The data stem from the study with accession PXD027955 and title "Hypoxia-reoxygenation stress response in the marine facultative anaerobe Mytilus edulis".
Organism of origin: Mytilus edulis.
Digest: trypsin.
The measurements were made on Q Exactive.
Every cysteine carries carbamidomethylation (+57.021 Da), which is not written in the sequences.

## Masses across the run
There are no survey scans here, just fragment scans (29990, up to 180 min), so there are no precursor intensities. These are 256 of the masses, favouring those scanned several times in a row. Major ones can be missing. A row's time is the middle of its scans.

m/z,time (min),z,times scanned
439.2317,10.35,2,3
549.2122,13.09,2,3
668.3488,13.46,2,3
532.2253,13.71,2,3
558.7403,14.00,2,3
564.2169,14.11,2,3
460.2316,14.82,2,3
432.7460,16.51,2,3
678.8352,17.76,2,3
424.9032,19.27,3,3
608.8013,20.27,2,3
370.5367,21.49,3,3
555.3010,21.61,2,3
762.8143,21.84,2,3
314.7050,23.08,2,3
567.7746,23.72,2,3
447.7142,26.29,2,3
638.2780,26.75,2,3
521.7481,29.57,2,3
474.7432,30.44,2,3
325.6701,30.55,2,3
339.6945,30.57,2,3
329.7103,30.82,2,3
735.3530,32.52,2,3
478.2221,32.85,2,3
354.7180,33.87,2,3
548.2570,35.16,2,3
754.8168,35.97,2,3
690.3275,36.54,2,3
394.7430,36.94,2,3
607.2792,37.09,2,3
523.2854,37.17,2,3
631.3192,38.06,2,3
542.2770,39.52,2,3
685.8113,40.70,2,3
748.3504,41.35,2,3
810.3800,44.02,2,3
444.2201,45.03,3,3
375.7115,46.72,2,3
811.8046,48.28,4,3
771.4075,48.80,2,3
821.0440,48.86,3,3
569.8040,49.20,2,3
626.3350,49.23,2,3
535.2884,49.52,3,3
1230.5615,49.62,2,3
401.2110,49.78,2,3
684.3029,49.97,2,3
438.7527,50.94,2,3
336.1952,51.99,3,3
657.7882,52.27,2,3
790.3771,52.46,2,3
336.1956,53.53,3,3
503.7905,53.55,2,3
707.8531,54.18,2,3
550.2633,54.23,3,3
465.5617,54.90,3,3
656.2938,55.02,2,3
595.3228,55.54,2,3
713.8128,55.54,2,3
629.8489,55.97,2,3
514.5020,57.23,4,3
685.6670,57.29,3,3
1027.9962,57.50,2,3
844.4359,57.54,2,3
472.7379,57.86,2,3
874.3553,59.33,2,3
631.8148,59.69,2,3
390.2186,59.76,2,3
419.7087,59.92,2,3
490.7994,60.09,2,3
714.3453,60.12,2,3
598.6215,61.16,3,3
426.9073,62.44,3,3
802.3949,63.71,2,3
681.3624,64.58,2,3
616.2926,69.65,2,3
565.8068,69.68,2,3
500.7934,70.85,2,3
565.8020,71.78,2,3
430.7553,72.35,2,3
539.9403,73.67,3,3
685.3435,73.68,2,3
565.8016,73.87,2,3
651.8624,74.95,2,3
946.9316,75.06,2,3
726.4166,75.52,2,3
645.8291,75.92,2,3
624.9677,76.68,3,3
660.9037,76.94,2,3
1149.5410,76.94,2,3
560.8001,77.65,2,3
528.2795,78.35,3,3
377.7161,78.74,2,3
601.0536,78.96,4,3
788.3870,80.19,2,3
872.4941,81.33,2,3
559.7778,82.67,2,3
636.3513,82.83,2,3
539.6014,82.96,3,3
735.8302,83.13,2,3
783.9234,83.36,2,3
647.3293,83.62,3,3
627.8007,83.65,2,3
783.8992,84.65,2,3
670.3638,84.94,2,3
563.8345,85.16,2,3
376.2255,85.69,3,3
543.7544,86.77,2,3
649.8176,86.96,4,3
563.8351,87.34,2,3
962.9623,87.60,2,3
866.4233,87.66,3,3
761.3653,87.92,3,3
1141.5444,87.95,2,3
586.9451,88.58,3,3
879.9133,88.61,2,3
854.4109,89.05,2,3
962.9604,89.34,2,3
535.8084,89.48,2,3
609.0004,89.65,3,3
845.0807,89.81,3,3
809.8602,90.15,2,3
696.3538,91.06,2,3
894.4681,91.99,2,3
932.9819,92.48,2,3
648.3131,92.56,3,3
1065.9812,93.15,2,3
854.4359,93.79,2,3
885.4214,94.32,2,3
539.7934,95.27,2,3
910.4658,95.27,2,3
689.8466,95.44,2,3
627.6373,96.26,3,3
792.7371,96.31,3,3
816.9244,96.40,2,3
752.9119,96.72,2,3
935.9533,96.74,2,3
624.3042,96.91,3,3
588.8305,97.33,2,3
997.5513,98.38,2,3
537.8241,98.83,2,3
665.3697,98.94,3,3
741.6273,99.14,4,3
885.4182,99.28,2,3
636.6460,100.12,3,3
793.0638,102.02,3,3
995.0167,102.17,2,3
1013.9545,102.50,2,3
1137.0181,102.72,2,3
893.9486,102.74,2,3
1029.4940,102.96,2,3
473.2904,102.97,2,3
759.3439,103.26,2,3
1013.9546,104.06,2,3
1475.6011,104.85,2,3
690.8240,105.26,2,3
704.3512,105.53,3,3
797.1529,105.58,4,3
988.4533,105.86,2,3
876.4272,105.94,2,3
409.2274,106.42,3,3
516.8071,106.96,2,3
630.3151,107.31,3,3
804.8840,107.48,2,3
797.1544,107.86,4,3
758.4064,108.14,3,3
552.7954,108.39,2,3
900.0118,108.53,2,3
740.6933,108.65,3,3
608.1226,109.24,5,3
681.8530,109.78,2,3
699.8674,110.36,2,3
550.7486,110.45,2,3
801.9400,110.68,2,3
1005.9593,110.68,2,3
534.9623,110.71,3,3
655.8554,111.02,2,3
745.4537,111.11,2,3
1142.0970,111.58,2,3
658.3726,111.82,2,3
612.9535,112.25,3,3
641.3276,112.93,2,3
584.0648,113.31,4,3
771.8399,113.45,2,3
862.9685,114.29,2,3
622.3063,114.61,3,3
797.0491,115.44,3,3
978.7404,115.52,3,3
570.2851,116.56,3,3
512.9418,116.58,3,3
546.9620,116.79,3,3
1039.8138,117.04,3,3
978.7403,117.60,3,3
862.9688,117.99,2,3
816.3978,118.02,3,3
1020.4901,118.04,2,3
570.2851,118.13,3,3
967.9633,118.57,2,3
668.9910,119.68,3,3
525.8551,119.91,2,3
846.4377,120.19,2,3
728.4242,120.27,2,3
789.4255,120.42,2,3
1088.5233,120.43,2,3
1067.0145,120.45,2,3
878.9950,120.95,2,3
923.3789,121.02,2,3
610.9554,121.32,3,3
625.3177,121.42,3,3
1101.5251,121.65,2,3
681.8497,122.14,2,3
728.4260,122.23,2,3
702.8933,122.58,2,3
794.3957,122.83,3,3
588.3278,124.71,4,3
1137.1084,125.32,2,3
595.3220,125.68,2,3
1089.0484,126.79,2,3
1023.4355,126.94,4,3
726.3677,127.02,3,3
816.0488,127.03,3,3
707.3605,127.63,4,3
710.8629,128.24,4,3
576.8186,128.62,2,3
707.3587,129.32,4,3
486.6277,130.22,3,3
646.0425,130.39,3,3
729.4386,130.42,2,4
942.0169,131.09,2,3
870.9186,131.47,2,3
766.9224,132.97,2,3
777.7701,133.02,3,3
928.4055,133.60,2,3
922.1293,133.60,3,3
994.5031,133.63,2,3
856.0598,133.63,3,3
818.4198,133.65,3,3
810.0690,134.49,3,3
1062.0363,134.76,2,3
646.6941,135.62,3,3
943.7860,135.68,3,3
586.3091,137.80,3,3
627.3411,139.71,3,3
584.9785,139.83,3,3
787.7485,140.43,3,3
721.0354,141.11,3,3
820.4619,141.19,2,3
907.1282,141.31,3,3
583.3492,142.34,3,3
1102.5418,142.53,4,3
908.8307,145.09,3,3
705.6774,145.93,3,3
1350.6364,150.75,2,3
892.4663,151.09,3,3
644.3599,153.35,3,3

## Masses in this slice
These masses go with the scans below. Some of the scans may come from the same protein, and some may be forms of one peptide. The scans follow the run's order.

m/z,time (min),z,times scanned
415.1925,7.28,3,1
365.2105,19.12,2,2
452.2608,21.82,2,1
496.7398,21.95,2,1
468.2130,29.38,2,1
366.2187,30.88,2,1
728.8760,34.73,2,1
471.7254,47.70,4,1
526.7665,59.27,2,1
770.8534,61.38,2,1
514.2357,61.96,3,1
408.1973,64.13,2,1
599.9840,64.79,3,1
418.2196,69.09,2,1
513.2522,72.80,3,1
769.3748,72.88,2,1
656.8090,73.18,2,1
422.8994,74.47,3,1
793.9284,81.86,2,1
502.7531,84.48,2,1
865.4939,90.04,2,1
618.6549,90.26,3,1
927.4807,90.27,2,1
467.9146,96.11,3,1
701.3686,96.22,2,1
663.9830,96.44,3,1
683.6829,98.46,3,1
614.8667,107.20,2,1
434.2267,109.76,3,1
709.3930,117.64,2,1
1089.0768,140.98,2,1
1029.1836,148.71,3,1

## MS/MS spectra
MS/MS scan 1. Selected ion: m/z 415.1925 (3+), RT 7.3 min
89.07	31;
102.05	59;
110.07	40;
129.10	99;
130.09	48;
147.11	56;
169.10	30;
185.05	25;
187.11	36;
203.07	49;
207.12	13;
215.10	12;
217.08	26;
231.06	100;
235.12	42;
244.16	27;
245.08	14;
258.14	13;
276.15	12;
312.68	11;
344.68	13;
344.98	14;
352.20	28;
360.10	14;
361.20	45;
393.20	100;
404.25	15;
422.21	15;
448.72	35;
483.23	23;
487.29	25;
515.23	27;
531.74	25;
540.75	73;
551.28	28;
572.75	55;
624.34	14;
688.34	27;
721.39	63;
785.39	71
What each peak is: y1 +K = 147.11, y2 +E = 276.15, y3 +K = 404.25, y4 +M(+15.99) = 551.28, y5 +H = 688.34, y5++ = 344.68, y6 +P = 785.39, y6++ = 393.20, y8++ +DE = 515.23, y9++ +D = 572.75, b2 +VD = 215.10, y1-H2O = 129.10, y1-NH3 = 130.09, y2-H2O = 258.14, y4-CH4SO = 487.29, y5-CH4SO = 624.34, y5-CH4SO++ = 312.68, y6-CH4SO = 721.39, y6-CH4SO++ = 361.20, y7-H2O++ = 448.72, y8-CH4SO++ = 483.23, y9-CH4SO++ = 540.75, a2 = 187.11, internal-DD-CO = 203.07, internal-PH-CO = 207.12, internal-DE-CO = 217.08, internal-DD = 231.06, internal-PH = 235.12, internal-DE = 245.08, internal-DDE = 360.10, imm(E) = 102.05, imm(H) = 110.07
Peptide candidates:
1. VDDEPHM(+15.99)KEK: high, 99%
Protein: PpnK (MEDL_37389, A0A8S3SZP5)

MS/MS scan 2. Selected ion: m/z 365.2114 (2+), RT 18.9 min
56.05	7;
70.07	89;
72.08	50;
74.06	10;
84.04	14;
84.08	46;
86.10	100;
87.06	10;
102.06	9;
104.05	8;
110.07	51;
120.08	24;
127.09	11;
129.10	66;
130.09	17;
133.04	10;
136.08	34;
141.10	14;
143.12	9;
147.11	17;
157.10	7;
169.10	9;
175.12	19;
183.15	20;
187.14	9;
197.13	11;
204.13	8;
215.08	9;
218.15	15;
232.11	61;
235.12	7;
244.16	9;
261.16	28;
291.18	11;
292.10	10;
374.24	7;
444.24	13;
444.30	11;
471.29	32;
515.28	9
What each peak is: y1 +K = 147.11, y2 +A = 218.15, y4 +PE = 444.24, y5 +A = 515.28, y1-H2O = 129.10, y1-NH3 = 130.09, b2-H2O = 197.13, a2 = 187.14, imm(P) = 70.07, imm(T) = 74.06, imm(E-H2O) = 84.04, imm(K-NH3) = 84.08, imm(L/I) = 86.10, imm(E) = 102.06
Peptide candidates:
1. ITAPEAK: medium, 75%
Protein: ECI1_2 (MEDL_64476, A0A8S3V8X7), if the peptide is right

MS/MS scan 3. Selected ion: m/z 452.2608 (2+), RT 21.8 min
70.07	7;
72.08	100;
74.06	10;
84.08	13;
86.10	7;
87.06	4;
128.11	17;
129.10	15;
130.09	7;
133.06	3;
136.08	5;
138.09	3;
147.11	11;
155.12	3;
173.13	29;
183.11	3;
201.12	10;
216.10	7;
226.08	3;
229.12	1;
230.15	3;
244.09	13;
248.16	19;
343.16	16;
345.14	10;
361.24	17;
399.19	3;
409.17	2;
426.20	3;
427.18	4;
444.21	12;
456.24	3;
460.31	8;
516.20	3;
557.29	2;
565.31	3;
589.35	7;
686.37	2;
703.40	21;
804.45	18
What each peak is: y1 +K = 147.11, y2 +T = 248.16, y4 +IV = 460.31, y5 +E = 589.35, y6 +N = 703.40, b2 +SL = 201.12, b4 +NE = 444.21, b5 +I = 557.29, y1-H2O = 129.10, y1-NH3 = 130.09, y2-H2O = 230.15, y6-NH3 = 686.37, b2-H2O = 183.11, b4-H2O = 426.20, b4-NH3 = 427.18, a2 = 173.13, internal-NE-CO = 216.10, internal-NE-H2O = 226.08, internal-NE = 244.09, internal-NEIV = 456.24, imm(V) = 72.08, imm(T) = 74.06, imm(K-NH3) = 84.08, imm(L/I) = 86.10, imm(N) = 87.06
Peptide candidates:
1. SLNEIVTK: high, 99%
Protein: NCAM (MEDL_21882, A0A8S3RMJ4)

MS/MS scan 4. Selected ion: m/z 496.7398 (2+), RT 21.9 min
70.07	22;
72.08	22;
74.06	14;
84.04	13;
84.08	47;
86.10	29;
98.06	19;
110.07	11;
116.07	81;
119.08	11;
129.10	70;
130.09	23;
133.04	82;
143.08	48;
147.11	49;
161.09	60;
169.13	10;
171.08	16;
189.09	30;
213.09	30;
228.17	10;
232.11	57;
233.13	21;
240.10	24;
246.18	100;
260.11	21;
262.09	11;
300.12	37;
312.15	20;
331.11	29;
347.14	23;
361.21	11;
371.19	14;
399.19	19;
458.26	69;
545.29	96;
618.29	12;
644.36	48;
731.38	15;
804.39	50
What each peak is: y1 +K = 147.11, y2 +V = 246.18, y3 +D = 361.21, y4 +P = 458.26, y5 +S = 545.29, y6 +V = 644.36, y7 +C = 804.39, b2 +ST = 189.09, y1-H2O = 129.10, y1-NH3 = 130.09, y2-H2O = 228.17, b2-H2O = 171.08, b3-H2O = 331.11, a2 = 161.09, internal-PD = 213.09, internal-CV-CO = 232.11, internal-CV = 260.11, internal-TC = 262.09, internal-SPD = 300.12, internal-PDV = 312.15, internal-CVS = 347.14, internal-VSPD = 399.19, imm(P) = 70.07, imm(V) = 72.08, imm(T) = 74.06, imm(K-NH3) = 84.08, imm(C(cam)) = 133.04
Peptide candidates:
1. STCVSPDVK: high, 99%
Protein: Translocon-associated protein subunit delta (MEDL_66178, A0A8S3VLV0)

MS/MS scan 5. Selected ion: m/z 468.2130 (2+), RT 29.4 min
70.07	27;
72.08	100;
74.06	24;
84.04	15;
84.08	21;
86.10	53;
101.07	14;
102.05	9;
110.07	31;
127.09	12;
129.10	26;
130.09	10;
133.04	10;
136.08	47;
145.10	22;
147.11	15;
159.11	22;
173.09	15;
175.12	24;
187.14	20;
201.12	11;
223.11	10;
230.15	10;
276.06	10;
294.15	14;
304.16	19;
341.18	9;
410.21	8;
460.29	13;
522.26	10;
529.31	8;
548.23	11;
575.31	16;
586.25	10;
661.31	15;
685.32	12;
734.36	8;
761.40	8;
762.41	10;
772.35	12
What each peak is: y1 +K = 147.11, y2 +M(+15.99) = 294.15, y4 +YE = 586.25, y1-H2O = 129.10, y1-NH3 = 130.09, y2-CH4SO = 230.15, y4-CH4SO = 522.26, y5-CH4SO = 685.32, y6-CH4SO = 772.35, a2 = 159.11, imm(V) = 72.08, imm(E-H2O) = 84.04, imm(K-NH3) = 84.08, imm(E) = 102.05, imm(Y) = 136.08
Peptide candidates:
1. VSYYEM(+15.99)K: fairly high, 95%
Protein: PpnK (MEDL_37389, A0A8S3SZP5)

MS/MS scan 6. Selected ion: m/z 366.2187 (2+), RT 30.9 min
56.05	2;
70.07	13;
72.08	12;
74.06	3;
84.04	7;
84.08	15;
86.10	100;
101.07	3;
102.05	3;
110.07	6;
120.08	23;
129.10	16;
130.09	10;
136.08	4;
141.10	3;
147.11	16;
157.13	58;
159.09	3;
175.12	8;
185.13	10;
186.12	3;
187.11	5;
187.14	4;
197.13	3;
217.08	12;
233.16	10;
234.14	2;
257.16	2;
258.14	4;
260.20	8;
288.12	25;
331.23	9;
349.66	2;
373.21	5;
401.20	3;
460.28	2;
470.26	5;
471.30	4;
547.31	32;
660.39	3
What each peak is: y1 +K = 147.11, y2 +L = 260.20, y3 +A = 331.23, y4 +E = 460.28, y5 +S = 547.31, y6 +L = 660.39, b2 +AL = 185.13, b4 +SE = 401.20, y1-H2O = 129.10, y1-NH3 = 130.09, a2 = 157.13, a4 = 373.21, internal-SE = 217.08, internal-SEA = 288.12, imm(E-H2O) = 84.04, imm(K-NH3) = 84.08, imm(L/I) = 86.10, imm(E) = 102.05
Peptide candidates:
1. ALSEALK: high, 99%
Protein: alanine--glyoxylate transaminase (MEDL_37906, A0A8S3T2C7)

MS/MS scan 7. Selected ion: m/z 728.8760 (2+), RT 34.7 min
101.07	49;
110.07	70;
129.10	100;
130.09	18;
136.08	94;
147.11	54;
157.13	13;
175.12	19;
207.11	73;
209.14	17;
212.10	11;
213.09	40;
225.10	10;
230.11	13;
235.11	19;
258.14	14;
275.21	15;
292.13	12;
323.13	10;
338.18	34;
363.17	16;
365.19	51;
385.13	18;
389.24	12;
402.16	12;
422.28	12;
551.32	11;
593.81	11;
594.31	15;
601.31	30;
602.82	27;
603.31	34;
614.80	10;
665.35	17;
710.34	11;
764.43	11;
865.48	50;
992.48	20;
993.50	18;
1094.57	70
What each peak is: y1 +K = 147.11, y2 +K = 275.21, y3 +F = 422.28, y4 +E = 551.32, y5 +N = 665.35, y6 +V = 764.43, y7 +T = 865.48, y9 +TQ = 1094.57, b2 +AY = 235.11, b3 +Q = 363.17, y1-H2O = 129.10, y1-NH3 = 130.09, y10-H2O++ = 602.82, y10-NH3++ = 603.31, a2 = 207.11, internal-QT-H2O = 212.10, internal-QT = 230.11, internal-YQ = 292.13, imm(Q) = 101.07, imm(Y) = 136.08
Peptide candidates:
1. AYQTQTVNEFKK: high, 99%
Protein: USP47 (MEDL_907, A0A8S3PNA9)

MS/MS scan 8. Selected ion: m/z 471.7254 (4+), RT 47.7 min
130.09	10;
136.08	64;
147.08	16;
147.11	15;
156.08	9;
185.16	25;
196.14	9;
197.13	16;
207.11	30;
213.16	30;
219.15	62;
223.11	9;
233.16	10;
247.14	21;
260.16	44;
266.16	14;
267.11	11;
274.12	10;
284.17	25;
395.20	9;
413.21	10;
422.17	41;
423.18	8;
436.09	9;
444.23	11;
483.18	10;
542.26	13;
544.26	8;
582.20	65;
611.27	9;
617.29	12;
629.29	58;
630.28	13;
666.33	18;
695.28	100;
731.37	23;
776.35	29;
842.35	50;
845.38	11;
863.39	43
What each peak is: y1 +K = 147.11, y2 +H = 284.17, y3 +E = 413.21, y3++ = 207.11, y4 +E = 542.26, y5 +S = 629.29, y6 +F = 776.35, y7 +S = 863.39, b6 = 617.29, y1-NH3 = 130.09, y2-H2O = 266.16, y3-H2O = 395.20, y5-H2O = 611.27, y7-H2O = 845.38, y9-NH3++ = 544.26, internal-SEEH = 483.18, imm(Y) = 136.08
Peptide candidates:
1. TNKADSYQISFSEEHK: high, 99%
Protein: Translocon-associated protein subunit delta (MEDL_66178, A0A8S3VLV0)

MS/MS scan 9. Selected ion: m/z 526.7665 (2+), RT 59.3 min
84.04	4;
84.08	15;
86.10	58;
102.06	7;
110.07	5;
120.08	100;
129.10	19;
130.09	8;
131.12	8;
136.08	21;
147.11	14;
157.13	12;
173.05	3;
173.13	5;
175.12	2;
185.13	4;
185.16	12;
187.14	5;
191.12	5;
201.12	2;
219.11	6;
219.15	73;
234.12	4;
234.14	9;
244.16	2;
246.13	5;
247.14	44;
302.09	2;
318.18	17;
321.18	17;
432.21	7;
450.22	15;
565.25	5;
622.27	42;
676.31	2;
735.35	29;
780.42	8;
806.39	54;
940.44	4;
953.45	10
What each peak is: y1 +K = 147.11, y2 +S = 234.14, y3 +S = 321.18, y4 +E = 450.22, y5 +D = 565.25, y6 +G = 622.27, y7 +I = 735.35, y8 +A = 806.39, y9 +F = 953.45, b2 +VF = 247.14, b3 +A = 318.18, y1-H2O = 129.10, y1-NH3 = 130.09, y4-H2O = 432.21, a2 = 219.15, internal-AI-CO = 157.13, internal-GD = 173.05, internal-AI = 185.13, internal-FA-CO = 191.12, internal-FA = 219.11, imm(E-H2O) = 84.04, imm(K-NH3) = 84.08, imm(L/I) = 86.10, imm(E) = 102.06, imm(F) = 120.08
Peptide candidates:
1. VFAIGDESSK: high, 99%
Protein: Fibrinogen C-terminal domain-containing protein (MEDL_40007, A0A8S3T0T8)

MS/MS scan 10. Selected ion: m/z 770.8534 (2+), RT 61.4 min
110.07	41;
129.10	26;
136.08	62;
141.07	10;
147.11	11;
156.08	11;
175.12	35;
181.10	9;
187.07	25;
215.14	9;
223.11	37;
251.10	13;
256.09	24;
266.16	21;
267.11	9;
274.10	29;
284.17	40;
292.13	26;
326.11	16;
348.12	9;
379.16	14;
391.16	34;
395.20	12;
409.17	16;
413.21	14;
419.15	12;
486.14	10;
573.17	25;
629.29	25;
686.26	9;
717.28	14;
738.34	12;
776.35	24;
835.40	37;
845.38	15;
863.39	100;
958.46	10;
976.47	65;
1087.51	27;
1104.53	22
Compared with scan 8, the neutral mass is about 343.18 Da lighter. Shared peaks include scan 8's y1, y2, y3, y5, y6 and y7. Shifted by that mass: that scan's b6 to 274.10 (b3 here).
What each peak is: y1 +K = 147.11, y2 +H = 284.17, y3 +E = 413.21, y5 +SE = 629.29, y6 +F = 776.35, y7 +S = 863.39, y8 +I = 976.47, y9 +Q = 1104.53, b2 +AD = 187.07, b3 +S = 274.10, y1-H2O = 129.10, y2-H2O = 266.16, y3-H2O = 395.20, y7-H2O = 845.38, y8-H2O = 958.46, y9-NH3 = 1087.51, b3-H2O = 256.09, b4-H2O = 419.15, internal-SY-CO = 223.11, internal-SY = 251.10, internal-EH = 267.11, internal-YQ = 292.13, internal-SYQ = 379.16, imm(H) = 110.07, imm(Y) = 136.08
Peptide candidates:
1. ADSYQISFSEEHK: high, 99%
Protein: Translocon-associated protein subunit delta (MEDL_66178, A0A8S3VLV0)

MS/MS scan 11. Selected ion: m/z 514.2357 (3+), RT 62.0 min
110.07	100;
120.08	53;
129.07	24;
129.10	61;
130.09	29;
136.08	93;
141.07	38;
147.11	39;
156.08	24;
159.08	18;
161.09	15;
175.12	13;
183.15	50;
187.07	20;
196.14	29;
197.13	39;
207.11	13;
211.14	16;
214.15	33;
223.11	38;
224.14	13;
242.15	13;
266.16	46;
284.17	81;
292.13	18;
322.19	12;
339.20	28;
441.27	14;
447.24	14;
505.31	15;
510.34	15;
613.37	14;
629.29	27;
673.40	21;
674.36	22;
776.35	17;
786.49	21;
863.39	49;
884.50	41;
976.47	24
The same neutral mass as scan 10, in a different charge state. The peaks in common include scan 10's b2, y1, y2, y5, y7 and y8.
What each peak is: y1 +K = 147.11, y2 +H = 284.17, y3++ +E = 207.11, y5 +SE = 629.29, y7 +SF = 863.39, y8 +I = 976.47, b2 +AD = 187.07, y1-H2O = 129.10, y1-NH3 = 130.09, y2-H2O = 266.16, a2 = 159.08, internal-QI-CO = 214.15, internal-QI = 242.15, internal-YQ = 292.13, imm(H) = 110.07, imm(F) = 120.08, imm(Y) = 136.08
Peptide candidates:
1. ADSYQISFSEEHK: high, 99%
Protein: Translocon-associated protein subunit delta (MEDL_66178, A0A8S3VLV0)

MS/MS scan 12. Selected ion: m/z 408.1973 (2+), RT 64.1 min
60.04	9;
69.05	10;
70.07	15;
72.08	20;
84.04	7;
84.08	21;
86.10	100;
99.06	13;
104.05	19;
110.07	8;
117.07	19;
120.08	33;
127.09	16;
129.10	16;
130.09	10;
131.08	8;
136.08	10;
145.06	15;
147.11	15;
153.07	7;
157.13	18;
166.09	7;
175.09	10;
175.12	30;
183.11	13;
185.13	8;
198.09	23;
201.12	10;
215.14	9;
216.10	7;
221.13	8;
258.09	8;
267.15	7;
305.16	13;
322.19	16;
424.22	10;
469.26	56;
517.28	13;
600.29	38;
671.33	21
What each peak is: y1 +R = 175.12, y2 +F = 322.19, y3 +F = 469.26, y4 +M = 600.29, y5 +A = 671.33, b2 +GS = 145.06, b3 +A = 216.10, y2-NH3 = 305.16, b3-H2O = 198.09, a2 = 117.07, imm(S) = 60.04, imm(M) = 104.05, imm(F) = 120.08
Peptide candidates:
1. GSAMFFR: high, 99%
Protein: MTCH (MEDL_12121, A0A8S3QQS7)

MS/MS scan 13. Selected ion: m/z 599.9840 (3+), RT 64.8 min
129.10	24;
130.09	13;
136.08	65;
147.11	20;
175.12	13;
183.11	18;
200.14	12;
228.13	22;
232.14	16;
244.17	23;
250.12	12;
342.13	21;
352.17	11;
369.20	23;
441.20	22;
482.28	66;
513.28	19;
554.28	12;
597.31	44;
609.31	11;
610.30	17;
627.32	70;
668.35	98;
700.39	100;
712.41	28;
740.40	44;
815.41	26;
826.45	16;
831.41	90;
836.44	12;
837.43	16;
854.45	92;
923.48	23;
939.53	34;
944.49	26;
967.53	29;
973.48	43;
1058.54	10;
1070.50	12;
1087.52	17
What each peak is: y1 +R = 175.12, y2 +G = 232.14, y3 +H = 369.20, y4 +I = 482.28, y5 +D = 597.31, y6 +A = 668.35, y7 +Y = 831.41, y8 +L = 944.49, y9 +N = 1058.54, b4 = 513.28, b5 +N = 627.32, b6 +L = 740.40, b7 +N = 854.45, b8 +L = 967.53, y3-NH3 = 352.17, b5-H2O = 609.31, b5-NH3 = 610.30, b7-H2O = 836.44, b7-NH3 = 837.43, a6 = 712.41, a7 = 826.45, a8 = 939.53, internal-NL-CO = 200.14, internal-NL = 228.13, imm(Y) = 136.08
Peptide candidates:
1. QRVENLNLYADIHGR: high, 99%
Protein: Translocon-associated protein subunit delta (MEDL_66178, A0A8S3VLV0)

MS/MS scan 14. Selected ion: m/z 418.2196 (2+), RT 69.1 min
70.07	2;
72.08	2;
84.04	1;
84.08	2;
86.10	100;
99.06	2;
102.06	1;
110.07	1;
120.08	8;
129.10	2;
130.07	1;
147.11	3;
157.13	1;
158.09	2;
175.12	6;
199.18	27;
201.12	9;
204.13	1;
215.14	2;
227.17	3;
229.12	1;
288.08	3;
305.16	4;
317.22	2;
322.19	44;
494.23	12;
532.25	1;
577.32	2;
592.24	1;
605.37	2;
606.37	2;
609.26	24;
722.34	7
What each peak is: y1 +R = 175.12, y2 +F = 322.19, y4 +GD = 494.23, y5 +D = 609.26, y6 +L = 722.34, b2 +LL = 227.17, y1-NH3 = 158.09, y2-NH3 = 305.16, y5-NH3 = 592.24, a2 = 199.18, internal-LD-CO = 201.12, internal-LD = 229.12, internal-DGD = 288.08, imm(L/I) = 86.10, imm(F) = 120.08
Peptide candidates:
1. LLDGDFR: high, 99%
Protein: PpnK (MEDL_37389, A0A8S3SZP5)

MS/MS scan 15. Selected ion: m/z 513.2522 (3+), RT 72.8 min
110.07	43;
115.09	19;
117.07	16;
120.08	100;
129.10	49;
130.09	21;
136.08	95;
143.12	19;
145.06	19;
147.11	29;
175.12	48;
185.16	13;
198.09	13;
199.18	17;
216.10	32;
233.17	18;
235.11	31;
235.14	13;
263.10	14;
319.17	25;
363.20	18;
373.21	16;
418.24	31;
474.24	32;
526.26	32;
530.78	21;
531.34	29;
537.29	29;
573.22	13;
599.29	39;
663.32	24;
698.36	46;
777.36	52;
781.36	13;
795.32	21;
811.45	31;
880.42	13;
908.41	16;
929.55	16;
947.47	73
What each peak is: y1 +R = 175.12, y3 +TS = 363.20, y4 +Y = 526.26, y5 +H = 663.32, y6 +N = 777.36, y8 +GI = 947.47, y8++ = 474.24, y9++ +I = 530.78, b2 +GS = 145.06, b3 +A = 216.10, b3-H2O = 198.09, a2 = 117.07, internal-DF-CO = 235.11, internal-DF = 263.10, imm(H) = 110.07, imm(F) = 120.08, imm(Y) = 136.08
Peptide candidates:
1. GSADFIGINHYTSR: high, 99%
Protein: beta-glucosidase (MEDL_24488, A0A8S3RP85)
Apparently also in the isolation window: AAEEAHADLVIVGSR (3+, m/z 513.27): y3 = 319.17, y4 = 418.24, b8 = 795.32, b9 = 908.41

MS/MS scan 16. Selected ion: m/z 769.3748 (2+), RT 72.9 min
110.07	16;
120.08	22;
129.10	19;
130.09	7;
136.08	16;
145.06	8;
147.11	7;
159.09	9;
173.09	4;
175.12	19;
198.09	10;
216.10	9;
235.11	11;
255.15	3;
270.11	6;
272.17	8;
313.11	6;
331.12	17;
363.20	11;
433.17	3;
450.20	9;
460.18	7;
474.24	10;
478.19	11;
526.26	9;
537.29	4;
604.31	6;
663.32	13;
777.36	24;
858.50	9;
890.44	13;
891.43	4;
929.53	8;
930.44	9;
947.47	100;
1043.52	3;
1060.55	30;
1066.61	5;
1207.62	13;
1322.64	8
Same neutral mass as scan 15, at another charge and at about the same time. Shared peaks include scan 15's b3, y1, y3, y4, y5, y6, y8 and y8++.
What each peak is: y1 +R = 175.12, y3 +TS = 363.20, y4 +Y = 526.26, y5 +H = 663.32, y6 +N = 777.36, y7 +I = 890.44, y8 +G = 947.47, y8++ = 474.24, y9 +I = 1060.55, y10 +F = 1207.62, y10++ = 604.31, y11 +D = 1322.64, b2 +GS = 145.06, b3 +A = 216.10, b4 +D = 331.12, b5 +F = 478.19, y8-NH3 = 930.44, y9-NH3 = 1043.52, b3-H2O = 198.09, b4-H2O = 313.11, b5-H2O = 460.18, a5 = 450.20, imm(H) = 110.07, imm(F) = 120.08, imm(Y) = 136.08
Peptide candidates:
1. GSADFIGINHYTSR: high, 99%
Protein: beta-glucosidase (MEDL_24488, A0A8S3RP85)

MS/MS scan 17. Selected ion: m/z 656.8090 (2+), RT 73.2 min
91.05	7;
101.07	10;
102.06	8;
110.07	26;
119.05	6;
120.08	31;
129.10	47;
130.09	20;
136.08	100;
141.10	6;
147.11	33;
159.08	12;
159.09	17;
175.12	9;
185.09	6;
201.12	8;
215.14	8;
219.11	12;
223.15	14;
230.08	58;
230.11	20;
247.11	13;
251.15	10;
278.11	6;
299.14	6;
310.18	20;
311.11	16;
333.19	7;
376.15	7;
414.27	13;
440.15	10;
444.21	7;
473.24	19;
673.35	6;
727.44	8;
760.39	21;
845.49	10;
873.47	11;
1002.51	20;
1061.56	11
What each peak is: y1 +K = 147.11, y2 +Y = 310.18, y3 +Y = 473.24, y5 +SI = 673.35, y6 +S = 760.39, y7 +L = 873.47, y8 +E = 1002.51, b2 +YM(+15.99) = 311.11, b3 +E = 440.15, y1-H2O = 129.10, y1-NH3 = 130.09, b2-CH4SO = 247.11, b3-CH4SO = 376.15, internal-LS = 201.12, imm(E) = 102.06, imm(Y) = 136.08
Peptide candidates:
1. YM(+15.99)ELSSIYYK: high, 99%
Protein: Tetraspanin (MEDL_48237, A0A8S3TWM4)

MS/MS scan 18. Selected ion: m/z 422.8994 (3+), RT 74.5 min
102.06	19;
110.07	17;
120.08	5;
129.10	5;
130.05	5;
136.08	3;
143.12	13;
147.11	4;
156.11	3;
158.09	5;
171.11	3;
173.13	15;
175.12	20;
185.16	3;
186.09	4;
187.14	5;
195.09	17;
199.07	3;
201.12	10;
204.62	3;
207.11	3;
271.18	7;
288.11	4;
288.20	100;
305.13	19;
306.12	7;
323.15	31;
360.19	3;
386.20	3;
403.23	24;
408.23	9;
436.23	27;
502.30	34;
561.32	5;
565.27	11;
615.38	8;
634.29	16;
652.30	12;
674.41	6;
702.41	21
What each peak is: y1 +R = 175.12, y2 +L = 288.20, y3 +D = 403.23, y4 +V = 502.30, y5 +I = 615.38, y6 +S = 702.41, b2 +HG = 195.09, b3 +Q = 323.15, b4 +L = 436.23, b5 +E = 565.27, b6 +S = 652.30, y1-NH3 = 158.09, y2-NH3 = 271.18, y3-NH3 = 386.20, b3-H2O = 305.13, b3-NH3 = 306.12, b6-H2O = 634.29, a4 = 408.23, internal-SI-CO = 173.13, internal-GQ = 186.09, internal-SI = 201.12, imm(E) = 102.06, imm(H) = 110.07
Peptide candidates:
1. HGQLESIVDLR: high, 99%
Protein: Neurotransmitter-gated ion-channel ligand-binding domain-containing protein (MEDL_24482, A0A8S3RPW3)

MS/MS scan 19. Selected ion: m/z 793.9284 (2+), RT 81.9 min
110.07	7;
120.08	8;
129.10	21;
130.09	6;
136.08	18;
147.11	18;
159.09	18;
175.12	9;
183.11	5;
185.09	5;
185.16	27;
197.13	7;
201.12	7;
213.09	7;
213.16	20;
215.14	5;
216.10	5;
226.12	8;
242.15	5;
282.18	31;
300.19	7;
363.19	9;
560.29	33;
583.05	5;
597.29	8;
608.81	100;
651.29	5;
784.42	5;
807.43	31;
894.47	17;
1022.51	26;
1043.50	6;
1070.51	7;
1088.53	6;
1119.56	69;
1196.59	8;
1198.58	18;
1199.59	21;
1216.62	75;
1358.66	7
What each peak is: y1 +K = 147.11, y3 +SE = 363.19, y5 +SF = 597.29, y7 +PI = 807.43, y8 +S = 894.47, y10 +GA = 1022.51, y11 +P = 1119.56, y11++ = 560.29, y12 +P = 1216.62, y12++ = 608.81, b2 +VL = 213.16, b3 +S = 300.19, y1-H2O = 129.10, y1-NH3 = 130.09, y12-NH3 = 1199.59, b3-H2O = 282.18, a2 = 185.16, internal-LS-H2O = 183.11, internal-SP = 185.09, internal-LS = 201.12, internal-GAS = 216.10, internal-PGA = 226.12, imm(F) = 120.08
Peptide candidates:
1. VLSAPPGASPISFSEK: high, 99%
Protein: alanine--glyoxylate transaminase (MEDL_37906, A0A8S3T2C7)

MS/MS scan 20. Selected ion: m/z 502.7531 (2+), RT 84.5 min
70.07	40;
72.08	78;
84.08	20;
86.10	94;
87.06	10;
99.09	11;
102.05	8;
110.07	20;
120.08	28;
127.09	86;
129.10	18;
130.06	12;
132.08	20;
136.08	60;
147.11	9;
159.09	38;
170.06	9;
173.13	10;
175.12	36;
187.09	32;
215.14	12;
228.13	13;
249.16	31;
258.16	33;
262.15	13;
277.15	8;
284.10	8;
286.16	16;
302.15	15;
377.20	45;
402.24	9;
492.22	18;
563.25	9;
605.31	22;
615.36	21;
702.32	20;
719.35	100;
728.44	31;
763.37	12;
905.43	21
What each peak is: y1 +R = 175.12, y3 +AM = 377.20, y4 +D = 492.22, y5 +L = 605.31, y6 +N = 719.35, y7 +W = 905.43, b2 +VW = 286.16, y6-NH3 = 702.32, a2 = 258.16, internal-NL = 228.13, imm(V) = 72.08, imm(L/I) = 86.10, imm(N) = 87.06, imm(W) = 159.09
Peptide candidates:
1. VWNLDAMR: high, 99%
Protein: ECI1_2 (MEDL_64476, A0A8S3V8X7)

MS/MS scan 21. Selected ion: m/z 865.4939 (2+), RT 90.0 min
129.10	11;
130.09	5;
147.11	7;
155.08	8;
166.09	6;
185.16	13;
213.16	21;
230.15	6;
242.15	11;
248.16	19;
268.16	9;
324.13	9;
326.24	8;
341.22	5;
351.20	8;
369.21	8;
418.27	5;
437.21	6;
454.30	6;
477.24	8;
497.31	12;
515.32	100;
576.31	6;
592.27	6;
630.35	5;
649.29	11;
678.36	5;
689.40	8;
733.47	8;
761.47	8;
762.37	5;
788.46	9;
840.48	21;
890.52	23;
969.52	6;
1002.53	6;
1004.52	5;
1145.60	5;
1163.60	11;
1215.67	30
What each peak is: y1 +K = 147.11, y2 +T = 248.16, y4 +GL = 418.27, y5 +P = 515.32, y6 +D = 630.35, y8 +PL = 840.48, y9 +E = 969.52, y11 +GH = 1163.60, b2 +VL = 213.16, b3 +I = 326.24, b4 +Q = 454.30, b7 +LGH = 761.47, b8 +E = 890.52, b11 +PLD = 1215.67, y1-H2O = 129.10, y1-NH3 = 130.09, y2-H2O = 230.15, y5-H2O = 497.31, y11-H2O = 1145.60, a2 = 185.16, a7 = 733.47, internal-PG = 155.08, internal-IQ = 242.15, internal-PGL = 268.16, internal-GHE = 324.13, internal-PGLT = 369.21, internal-LGHE = 437.21
Peptide candidates:
1. VLIQLGHEPLDPGLTK: high, 99%
Protein: MTCH (MEDL_12121, A0A8S3QQS7)

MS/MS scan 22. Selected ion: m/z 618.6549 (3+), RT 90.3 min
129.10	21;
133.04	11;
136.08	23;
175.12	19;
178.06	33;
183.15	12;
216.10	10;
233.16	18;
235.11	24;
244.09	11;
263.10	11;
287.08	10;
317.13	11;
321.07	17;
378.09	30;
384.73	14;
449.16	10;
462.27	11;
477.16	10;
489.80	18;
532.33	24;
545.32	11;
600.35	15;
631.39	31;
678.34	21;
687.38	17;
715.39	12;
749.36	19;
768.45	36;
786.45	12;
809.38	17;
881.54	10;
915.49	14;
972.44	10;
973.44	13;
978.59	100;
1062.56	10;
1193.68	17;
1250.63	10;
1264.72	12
What each peak is: y1 +R = 175.12, y4 +IMI = 532.33, y5 +V = 631.39, y6 +H = 768.45, y6++ = 384.73, y7 +L = 881.54, y8 +P = 978.59, y8++ = 489.80, y10 +SQ = 1193.68, y11 +A = 1264.72, b2 +CC = 321.07, b3 +G = 378.09, b4 +V = 477.16, y9-NH3++ = 545.32, a1 = 133.04, a4 = 449.16, internal-SQ = 216.10, internal-CGV = 317.13
Peptide candidates:
1. CCGVLASQPLHVIMIR: high, 99%
Protein: MTCH (MEDL_12121, A0A8S3QQS7)
Apparently also in the isolation window: DFYMTDSISR (2+, m/z 617.77): b2 = 263.10, y4 = 462.27, y6 = 678.34, y7 = 809.38, y8 = 972.44

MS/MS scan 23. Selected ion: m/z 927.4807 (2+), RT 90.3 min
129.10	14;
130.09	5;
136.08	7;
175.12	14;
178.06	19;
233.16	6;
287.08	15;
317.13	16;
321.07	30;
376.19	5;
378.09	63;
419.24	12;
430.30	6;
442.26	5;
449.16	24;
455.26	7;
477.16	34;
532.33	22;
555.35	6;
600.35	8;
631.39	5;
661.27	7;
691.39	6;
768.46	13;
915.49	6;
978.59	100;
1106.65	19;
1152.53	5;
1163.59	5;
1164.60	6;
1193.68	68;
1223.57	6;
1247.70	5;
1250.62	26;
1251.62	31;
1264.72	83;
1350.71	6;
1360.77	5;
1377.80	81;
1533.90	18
The same neutral mass as scan 22, in a different charge state and at about the same time. Recurring here: scan 22's b4, y1, y4, y5, y6, y8, y10 and y11.
What each peak is: y1 +R = 175.12, y3 +MI = 419.24, y4 +I = 532.33, y5 +V = 631.39, y6 +H = 768.46, y8 +PL = 978.59, y9 +Q = 1106.65, y10 +S = 1193.68, y11 +A = 1264.72, y12 +L = 1377.80, y14 +GV = 1533.90, b2 +CC = 321.07, b3 +G = 378.09, b4 +V = 477.16, b6 +LA = 661.27, b11 = 1223.57, y11-NH3 = 1247.70, y12-NH3 = 1360.77, a4 = 449.16, internal-CGV = 317.13, internal-PLHVIM = 691.39
Peptide candidates:
1. CCGVLASQPLHVIMIR: high, 99%
Protein: MTCH (MEDL_12121, A0A8S3QQS7)

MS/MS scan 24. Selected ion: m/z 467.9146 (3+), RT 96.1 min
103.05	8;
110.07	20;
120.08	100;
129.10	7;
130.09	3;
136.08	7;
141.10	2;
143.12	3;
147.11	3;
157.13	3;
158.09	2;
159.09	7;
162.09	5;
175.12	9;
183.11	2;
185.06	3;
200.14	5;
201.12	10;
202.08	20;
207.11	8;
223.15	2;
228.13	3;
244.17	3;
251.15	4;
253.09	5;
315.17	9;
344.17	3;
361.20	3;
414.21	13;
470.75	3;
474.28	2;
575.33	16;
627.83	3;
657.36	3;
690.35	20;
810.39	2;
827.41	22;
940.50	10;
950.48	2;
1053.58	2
What each peak is: y1 +R = 175.12, y2 +W = 361.20, y3 +L = 474.28, y5 +DT = 690.35, y7 +LH = 940.50, y7++ = 470.75, y8 +L = 1053.58, y10++ +SN = 627.83, b5 = 575.33, b7 +HD = 827.41, b7++ = 414.21, y1-NH3 = 158.09, y2-NH3 = 344.17, b7-NH3 = 810.39, a2 = 207.11, internal-NL-CO = 200.14, internal-SN = 202.08, internal-LH-CO = 223.15, internal-NL = 228.13, internal-LH = 251.15, internal-HD = 253.09, internal-SNL = 315.17, imm(H) = 110.07, imm(F) = 120.08, imm(W) = 159.09
Peptide candidates:
1. FSNLLHDTLWR: high, 99%
Protein: ECI1_2 (MEDL_64476, A0A8S3V8X7)

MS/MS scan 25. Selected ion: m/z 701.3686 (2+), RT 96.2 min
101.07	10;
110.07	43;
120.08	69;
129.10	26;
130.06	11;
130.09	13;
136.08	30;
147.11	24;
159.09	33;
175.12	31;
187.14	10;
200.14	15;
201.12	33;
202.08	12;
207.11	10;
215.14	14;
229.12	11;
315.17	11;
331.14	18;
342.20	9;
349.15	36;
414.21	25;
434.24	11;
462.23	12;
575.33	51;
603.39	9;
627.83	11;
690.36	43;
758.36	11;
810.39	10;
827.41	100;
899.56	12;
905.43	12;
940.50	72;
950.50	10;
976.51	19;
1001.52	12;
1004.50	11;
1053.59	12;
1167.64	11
Same neutral mass as scan 24, in a different charge state and at about the same time. Shared peaks include scan 24's b5, b7, b7++, y1, y5, y7, y8 and y10++.
What each peak is: y1 +R = 175.12, y5 = 690.36, y7 +LH = 940.50, y8 +L = 1053.59, y9 +N = 1167.64, y10++ +S = 627.83, b3 +FSN = 349.15, b4 +L = 462.23, b5 +L = 575.33, b7 +HD = 827.41, b7++ = 414.21, b3-H2O = 331.14, b7-NH3 = 810.39, a2 = 207.11, a4 = 434.24, internal-TL-CO = 187.14, internal-SN = 202.08, internal-TL = 215.14, internal-SNL = 315.17, imm(H) = 110.07, imm(F) = 120.08, imm(W) = 159.09
Peptide candidates:
1. FSNLLHDTLWR: high, 99%
Protein: ECI1_2 (MEDL_64476, A0A8S3V8X7)

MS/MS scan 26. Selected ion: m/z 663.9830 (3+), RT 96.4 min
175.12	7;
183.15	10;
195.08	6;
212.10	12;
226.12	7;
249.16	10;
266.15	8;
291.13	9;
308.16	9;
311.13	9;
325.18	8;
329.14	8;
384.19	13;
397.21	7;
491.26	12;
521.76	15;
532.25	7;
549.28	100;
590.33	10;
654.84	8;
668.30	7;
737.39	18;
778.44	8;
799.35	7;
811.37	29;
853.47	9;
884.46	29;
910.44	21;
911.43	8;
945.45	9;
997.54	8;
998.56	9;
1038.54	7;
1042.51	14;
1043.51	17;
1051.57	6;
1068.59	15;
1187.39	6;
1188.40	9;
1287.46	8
What each peak is: y1 +R = 175.12, y4 +PNY = 549.28, y6 +FD = 811.37, y7 +V = 910.44, y8 +K = 1038.54, b2 +NP = 212.10, b3 +I = 325.18, y4-NH3 = 532.25, b2-NH3 = 195.08, b3-NH3 = 308.16
Peptide candidates:
1. NPIYYDADKVFDPNYR: fairly high, 90%
Protein: PPP1R7 (MEDL_3825, A0A8S3Q1M4)
Apparently also in the isolation window: QEAIFFVAGTSR (2+, m/z 663.35): b3 = 329.14, y5 = 491.26, y6 = 590.33, y7 = 737.39, y8 = 884.46, y10 = 1068.59

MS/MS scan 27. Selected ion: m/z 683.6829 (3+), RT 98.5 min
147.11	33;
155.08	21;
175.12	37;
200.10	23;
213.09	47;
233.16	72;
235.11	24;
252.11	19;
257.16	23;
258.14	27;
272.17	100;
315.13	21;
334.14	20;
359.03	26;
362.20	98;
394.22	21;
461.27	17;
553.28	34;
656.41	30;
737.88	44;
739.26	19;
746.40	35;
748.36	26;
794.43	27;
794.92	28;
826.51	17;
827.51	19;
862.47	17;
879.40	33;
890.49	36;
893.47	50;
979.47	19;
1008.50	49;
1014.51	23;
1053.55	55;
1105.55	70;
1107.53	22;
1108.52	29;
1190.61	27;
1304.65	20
What each peak is: y1 +K = 147.11, y3 +SQ = 362.20, y4 +V = 461.27, y8 = 890.49, y9 +Y = 1053.55, y10 +H = 1190.61, y11 +N = 1304.65, y13++ +GI = 737.88, y14++ +I = 794.43, b3 +GAA = 200.10, b4 +D = 315.13, y2-H2O = 257.16, y2-NH3 = 258.14, b10-NH3 = 979.47, internal-ADF = 334.14
Peptide candidates:
1. GAADFIGINHYTTNLVSQK: high, 99%
Protein: beta-glucosidase (MEDL_24488, A0A8S3RP85)

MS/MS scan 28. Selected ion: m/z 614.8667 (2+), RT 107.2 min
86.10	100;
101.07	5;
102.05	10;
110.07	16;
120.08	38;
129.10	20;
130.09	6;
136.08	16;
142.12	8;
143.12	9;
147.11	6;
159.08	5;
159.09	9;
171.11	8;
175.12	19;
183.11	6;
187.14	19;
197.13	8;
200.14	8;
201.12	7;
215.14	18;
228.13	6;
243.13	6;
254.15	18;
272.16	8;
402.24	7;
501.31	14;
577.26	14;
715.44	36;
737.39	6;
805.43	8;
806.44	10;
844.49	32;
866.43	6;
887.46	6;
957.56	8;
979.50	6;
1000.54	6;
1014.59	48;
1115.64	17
What each peak is: y1 +R = 175.12, y3 +NL = 402.24, y4 +V = 501.31, y6 +TL = 715.44, y7 +E = 844.49, y8 +L = 957.56, y9 +G = 1014.59, y10 +T = 1115.64, b2 +IT = 215.14, b3 +G = 272.16, b2-H2O = 197.13, b3-H2O = 254.15, a2 = 187.14, internal-GL-CO = 143.12, internal-TG = 159.08, internal-GL = 171.11, internal-NL-CO = 200.14, internal-NL = 228.13, internal-LE = 243.13, imm(L/I) = 86.10, imm(E) = 102.05
Peptide candidates:
1. ITGLETLVNLR: high, 99%
Protein: PPP1R7 (MEDL_3825, A0A8S3Q1M4)

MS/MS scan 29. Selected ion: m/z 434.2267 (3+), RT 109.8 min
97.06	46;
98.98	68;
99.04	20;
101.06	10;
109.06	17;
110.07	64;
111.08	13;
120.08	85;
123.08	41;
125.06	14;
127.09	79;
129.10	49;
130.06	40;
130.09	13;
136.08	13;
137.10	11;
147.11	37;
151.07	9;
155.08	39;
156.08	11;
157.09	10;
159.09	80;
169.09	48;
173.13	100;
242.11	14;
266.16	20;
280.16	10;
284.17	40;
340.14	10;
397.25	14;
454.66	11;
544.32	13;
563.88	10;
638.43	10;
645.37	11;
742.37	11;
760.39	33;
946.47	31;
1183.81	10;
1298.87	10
What each peak is: y1 +K = 147.11, y2 +H = 284.17, y3 +L = 397.25, y4 +F = 544.32, y5 +T = 645.37, y6 +D = 760.39, y7 +W = 946.47, b2 +GP = 155.08, b3 +S = 242.11, y1-H2O = 129.10, y1-NH3 = 130.09, y2-H2O = 266.16, a2 = 127.09, imm(H) = 110.07, imm(F) = 120.08, imm(W) = 159.09
Peptide candidates:
1. GPSIWDTFLHK: high, 99%
Protein: beta-glucosidase (MEDL_24488, A0A8S3RP85)

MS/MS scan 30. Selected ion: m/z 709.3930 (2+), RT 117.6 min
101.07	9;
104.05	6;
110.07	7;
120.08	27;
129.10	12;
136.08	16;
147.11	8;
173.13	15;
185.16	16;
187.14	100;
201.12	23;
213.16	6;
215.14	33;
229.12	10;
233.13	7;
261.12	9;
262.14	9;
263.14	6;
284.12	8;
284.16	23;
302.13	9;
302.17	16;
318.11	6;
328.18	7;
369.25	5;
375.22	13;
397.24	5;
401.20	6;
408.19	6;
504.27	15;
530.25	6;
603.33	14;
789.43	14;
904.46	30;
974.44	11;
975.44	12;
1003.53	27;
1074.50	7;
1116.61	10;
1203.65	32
What each peak is: y1 +K = 147.11, y2 +D = 262.14, y3 +L = 375.22, y4 +E = 504.27, y5 +V = 603.33, y7 +SV = 789.43, y8 +D = 904.46, y9 +V = 1003.53, y10 +L = 1116.61, y11 +S = 1203.65, b2 +TL = 215.14, b3 +S = 302.17, y1-H2O = 129.10, b3-H2O = 284.16, b4-H2O = 397.24, a2 = 187.14, internal-LS-CO = 173.13, internal-LV-CO = 185.16, internal-LS = 201.12, internal-LV = 213.16, internal-VE = 229.12, internal-VDS-H2O = 284.12, internal-VDS = 302.13, internal-LVD = 328.18, internal-VDSV = 401.20
Peptide candidates:
1. TLSLVDSVVELDK: high, 99%
Protein: ECI1_2 (MEDL_64476, A0A8S3V8X7)

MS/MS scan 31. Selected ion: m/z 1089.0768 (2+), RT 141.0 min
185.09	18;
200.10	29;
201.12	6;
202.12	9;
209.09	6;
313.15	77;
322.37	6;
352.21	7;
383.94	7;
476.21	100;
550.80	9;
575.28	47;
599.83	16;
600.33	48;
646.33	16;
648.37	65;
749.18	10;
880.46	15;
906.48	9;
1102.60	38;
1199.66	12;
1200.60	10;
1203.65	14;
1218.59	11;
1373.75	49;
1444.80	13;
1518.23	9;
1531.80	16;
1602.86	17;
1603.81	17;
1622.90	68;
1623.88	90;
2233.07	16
What each peak is: y6 = 648.37, y10 = 1102.60, y11 +T = 1203.65, y13 +GL = 1373.75, y14 +A = 1444.80, y16 +AS = 1602.86, b2 +(+42.01)-AA = 185.09, b3 +Q = 313.15, b4 +Y = 476.21, b5 +V = 575.28, y2-NH3 = 201.12, internal-AQ = 200.10
Peptide candidates:
1. (+42.01)-AAQYVASAGLTAVFHPIGYAK: high, 99%
Protein: MTCH (MEDL_12121, A0A8S3QQS7)

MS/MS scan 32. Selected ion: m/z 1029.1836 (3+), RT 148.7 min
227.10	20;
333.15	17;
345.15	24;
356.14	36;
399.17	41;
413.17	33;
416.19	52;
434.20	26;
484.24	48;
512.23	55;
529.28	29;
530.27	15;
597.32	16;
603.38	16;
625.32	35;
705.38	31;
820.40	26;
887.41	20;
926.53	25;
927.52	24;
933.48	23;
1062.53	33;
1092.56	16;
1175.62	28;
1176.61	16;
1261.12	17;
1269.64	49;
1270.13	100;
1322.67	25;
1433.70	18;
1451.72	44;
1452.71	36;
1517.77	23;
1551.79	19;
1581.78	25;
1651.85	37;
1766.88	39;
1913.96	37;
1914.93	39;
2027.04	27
What each peak is: -
Peptide candidates: no confident match

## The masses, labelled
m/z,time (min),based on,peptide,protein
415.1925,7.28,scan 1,VDDEPHM(+15.99)KEK,PpnK (A0A8S3SZP5)
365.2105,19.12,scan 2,ITAPEAK (uncertain),"ECI1_2 (A0A8S3V8X7), if the peptide is right"
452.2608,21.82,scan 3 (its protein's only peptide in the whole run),SLNEIVTK,NCAM (A0A8S3RMJ4) (rests on one peptide)
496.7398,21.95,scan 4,STCVSPDVK,Translocon-associated protein subunit delta (A0A8S3VLV0)
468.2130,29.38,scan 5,VSYYEM(+15.99)K,PpnK (A0A8S3SZP5)
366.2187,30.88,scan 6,ALSEALK,alanine--glyoxylate transaminase (A0A8S3T2C7)
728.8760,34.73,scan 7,AYQTQTVNEFKK,USP47 (A0A8S3PNA9)
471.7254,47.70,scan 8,TNKADSYQISFSEEHK,Translocon-associated protein subunit delta (A0A8S3VLV0)
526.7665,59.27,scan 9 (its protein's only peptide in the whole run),VFAIGDESSK,Fibrinogen C-terminal domain-containing protein (A0A8S3T0T8) (rests on one peptide)
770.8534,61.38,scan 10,ADSYQISFSEEHK,Translocon-associated protein subunit delta (A0A8S3VLV0)
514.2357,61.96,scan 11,ADSYQISFSEEHK,Translocon-associated protein subunit delta (A0A8S3VLV0)
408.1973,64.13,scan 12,GSAMFFR,MTCH (A0A8S3QQS7)
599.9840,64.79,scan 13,QRVENLNLYADIHGR,Translocon-associated protein subunit delta (A0A8S3VLV0)
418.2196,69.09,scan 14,LLDGDFR,PpnK (A0A8S3SZP5)
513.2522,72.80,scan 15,GSADFIGINHYTSR,beta-glucosidase (A0A8S3RP85)
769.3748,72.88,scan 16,GSADFIGINHYTSR,beta-glucosidase (A0A8S3RP85)
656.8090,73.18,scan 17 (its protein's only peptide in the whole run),YM(+15.99)ELSSIYYK,Tetraspanin (A0A8S3TWM4) (rests on one peptide)
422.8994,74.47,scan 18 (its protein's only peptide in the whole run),HGQLESIVDLR,Neurotransmitter-gated ion-channel ligand-binding domain-containing protein (A0A8S3RPW3) (rests on one peptide)
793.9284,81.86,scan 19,VLSAPPGASPISFSEK,alanine--glyoxylate transaminase (A0A8S3T2C7)
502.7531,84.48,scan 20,VWNLDAMR,ECI1_2 (A0A8S3V8X7)
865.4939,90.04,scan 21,VLIQLGHEPLDPGLTK,MTCH (A0A8S3QQS7)
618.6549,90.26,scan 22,CCGVLASQPLHVIMIR,MTCH (A0A8S3QQS7)
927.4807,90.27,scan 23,CCGVLASQPLHVIMIR,MTCH (A0A8S3QQS7)
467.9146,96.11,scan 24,FSNLLHDTLWR,ECI1_2 (A0A8S3V8X7)
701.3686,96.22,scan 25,FSNLLHDTLWR,ECI1_2 (A0A8S3V8X7)
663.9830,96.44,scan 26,NPIYYDADKVFDPNYR,PPP1R7 (A0A8S3Q1M4)
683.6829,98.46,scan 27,GAADFIGINHYTTNLVSQK,beta-glucosidase (A0A8S3RP85)
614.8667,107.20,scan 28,ITGLETLVNLR,PPP1R7 (A0A8S3Q1M4)
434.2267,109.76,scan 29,GPSIWDTFLHK,beta-glucosidase (A0A8S3RP85)
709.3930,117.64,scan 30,TLSLVDSVVELDK,ECI1_2 (A0A8S3V8X7)
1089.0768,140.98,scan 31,(+42.01)-AAQYVASAGLTAVFHPIGYAK,MTCH (A0A8S3QQS7)
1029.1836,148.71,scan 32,unknown,-

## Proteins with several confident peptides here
- Scans 1, 5 and 14: 3 peptides of PpnK (MEDL_37389, A0A8S3SZP5). These scans cover residues 181-187 and 265-281 of its 419 residues.
- Scans 4, 8, 10, 11 and 13: 4 peptides of Translocon-associated protein subunit delta (MEDL_66178, A0A8S3VLV0). These scans cover residues 16-24, 51-65 and 72-87 of its 202 residues.
- Scans 6 and 19: 2 peptides of alanine--glyoxylate transaminase (MEDL_37906, A0A8S3T2C7). These scans cover residues 94-109 and 263-269 of its 277 residues.
- Scans 12, 21, 22, 23 and 31: 4 peptides of MTCH (MEDL_12121, A0A8S3QQS7). These scans cover residues 2-38, 132-147 and 276-282 of its 303 residues.
- Scans 15, 16, 27 and 29: 3 peptides of beta-glucosidase (MEDL_24488, A0A8S3RP85). These scans cover residues 56-66, 324-337 and 722-740 of its 892 residues.
- Scans 20, 24, 25 and 30: 3 peptides of ECI1_2 (MEDL_64476, A0A8S3V8X7). These scans cover residues 81-91, 153-160 and 176-188 of its 228 residues. Scan 2 may belong here too.
- Scans 26 and 28: 2 peptides of PPP1R7 (MEDL_3825, A0A8S3Q1M4). These scans cover residues 120-130 and 228-243 of its 262 residues.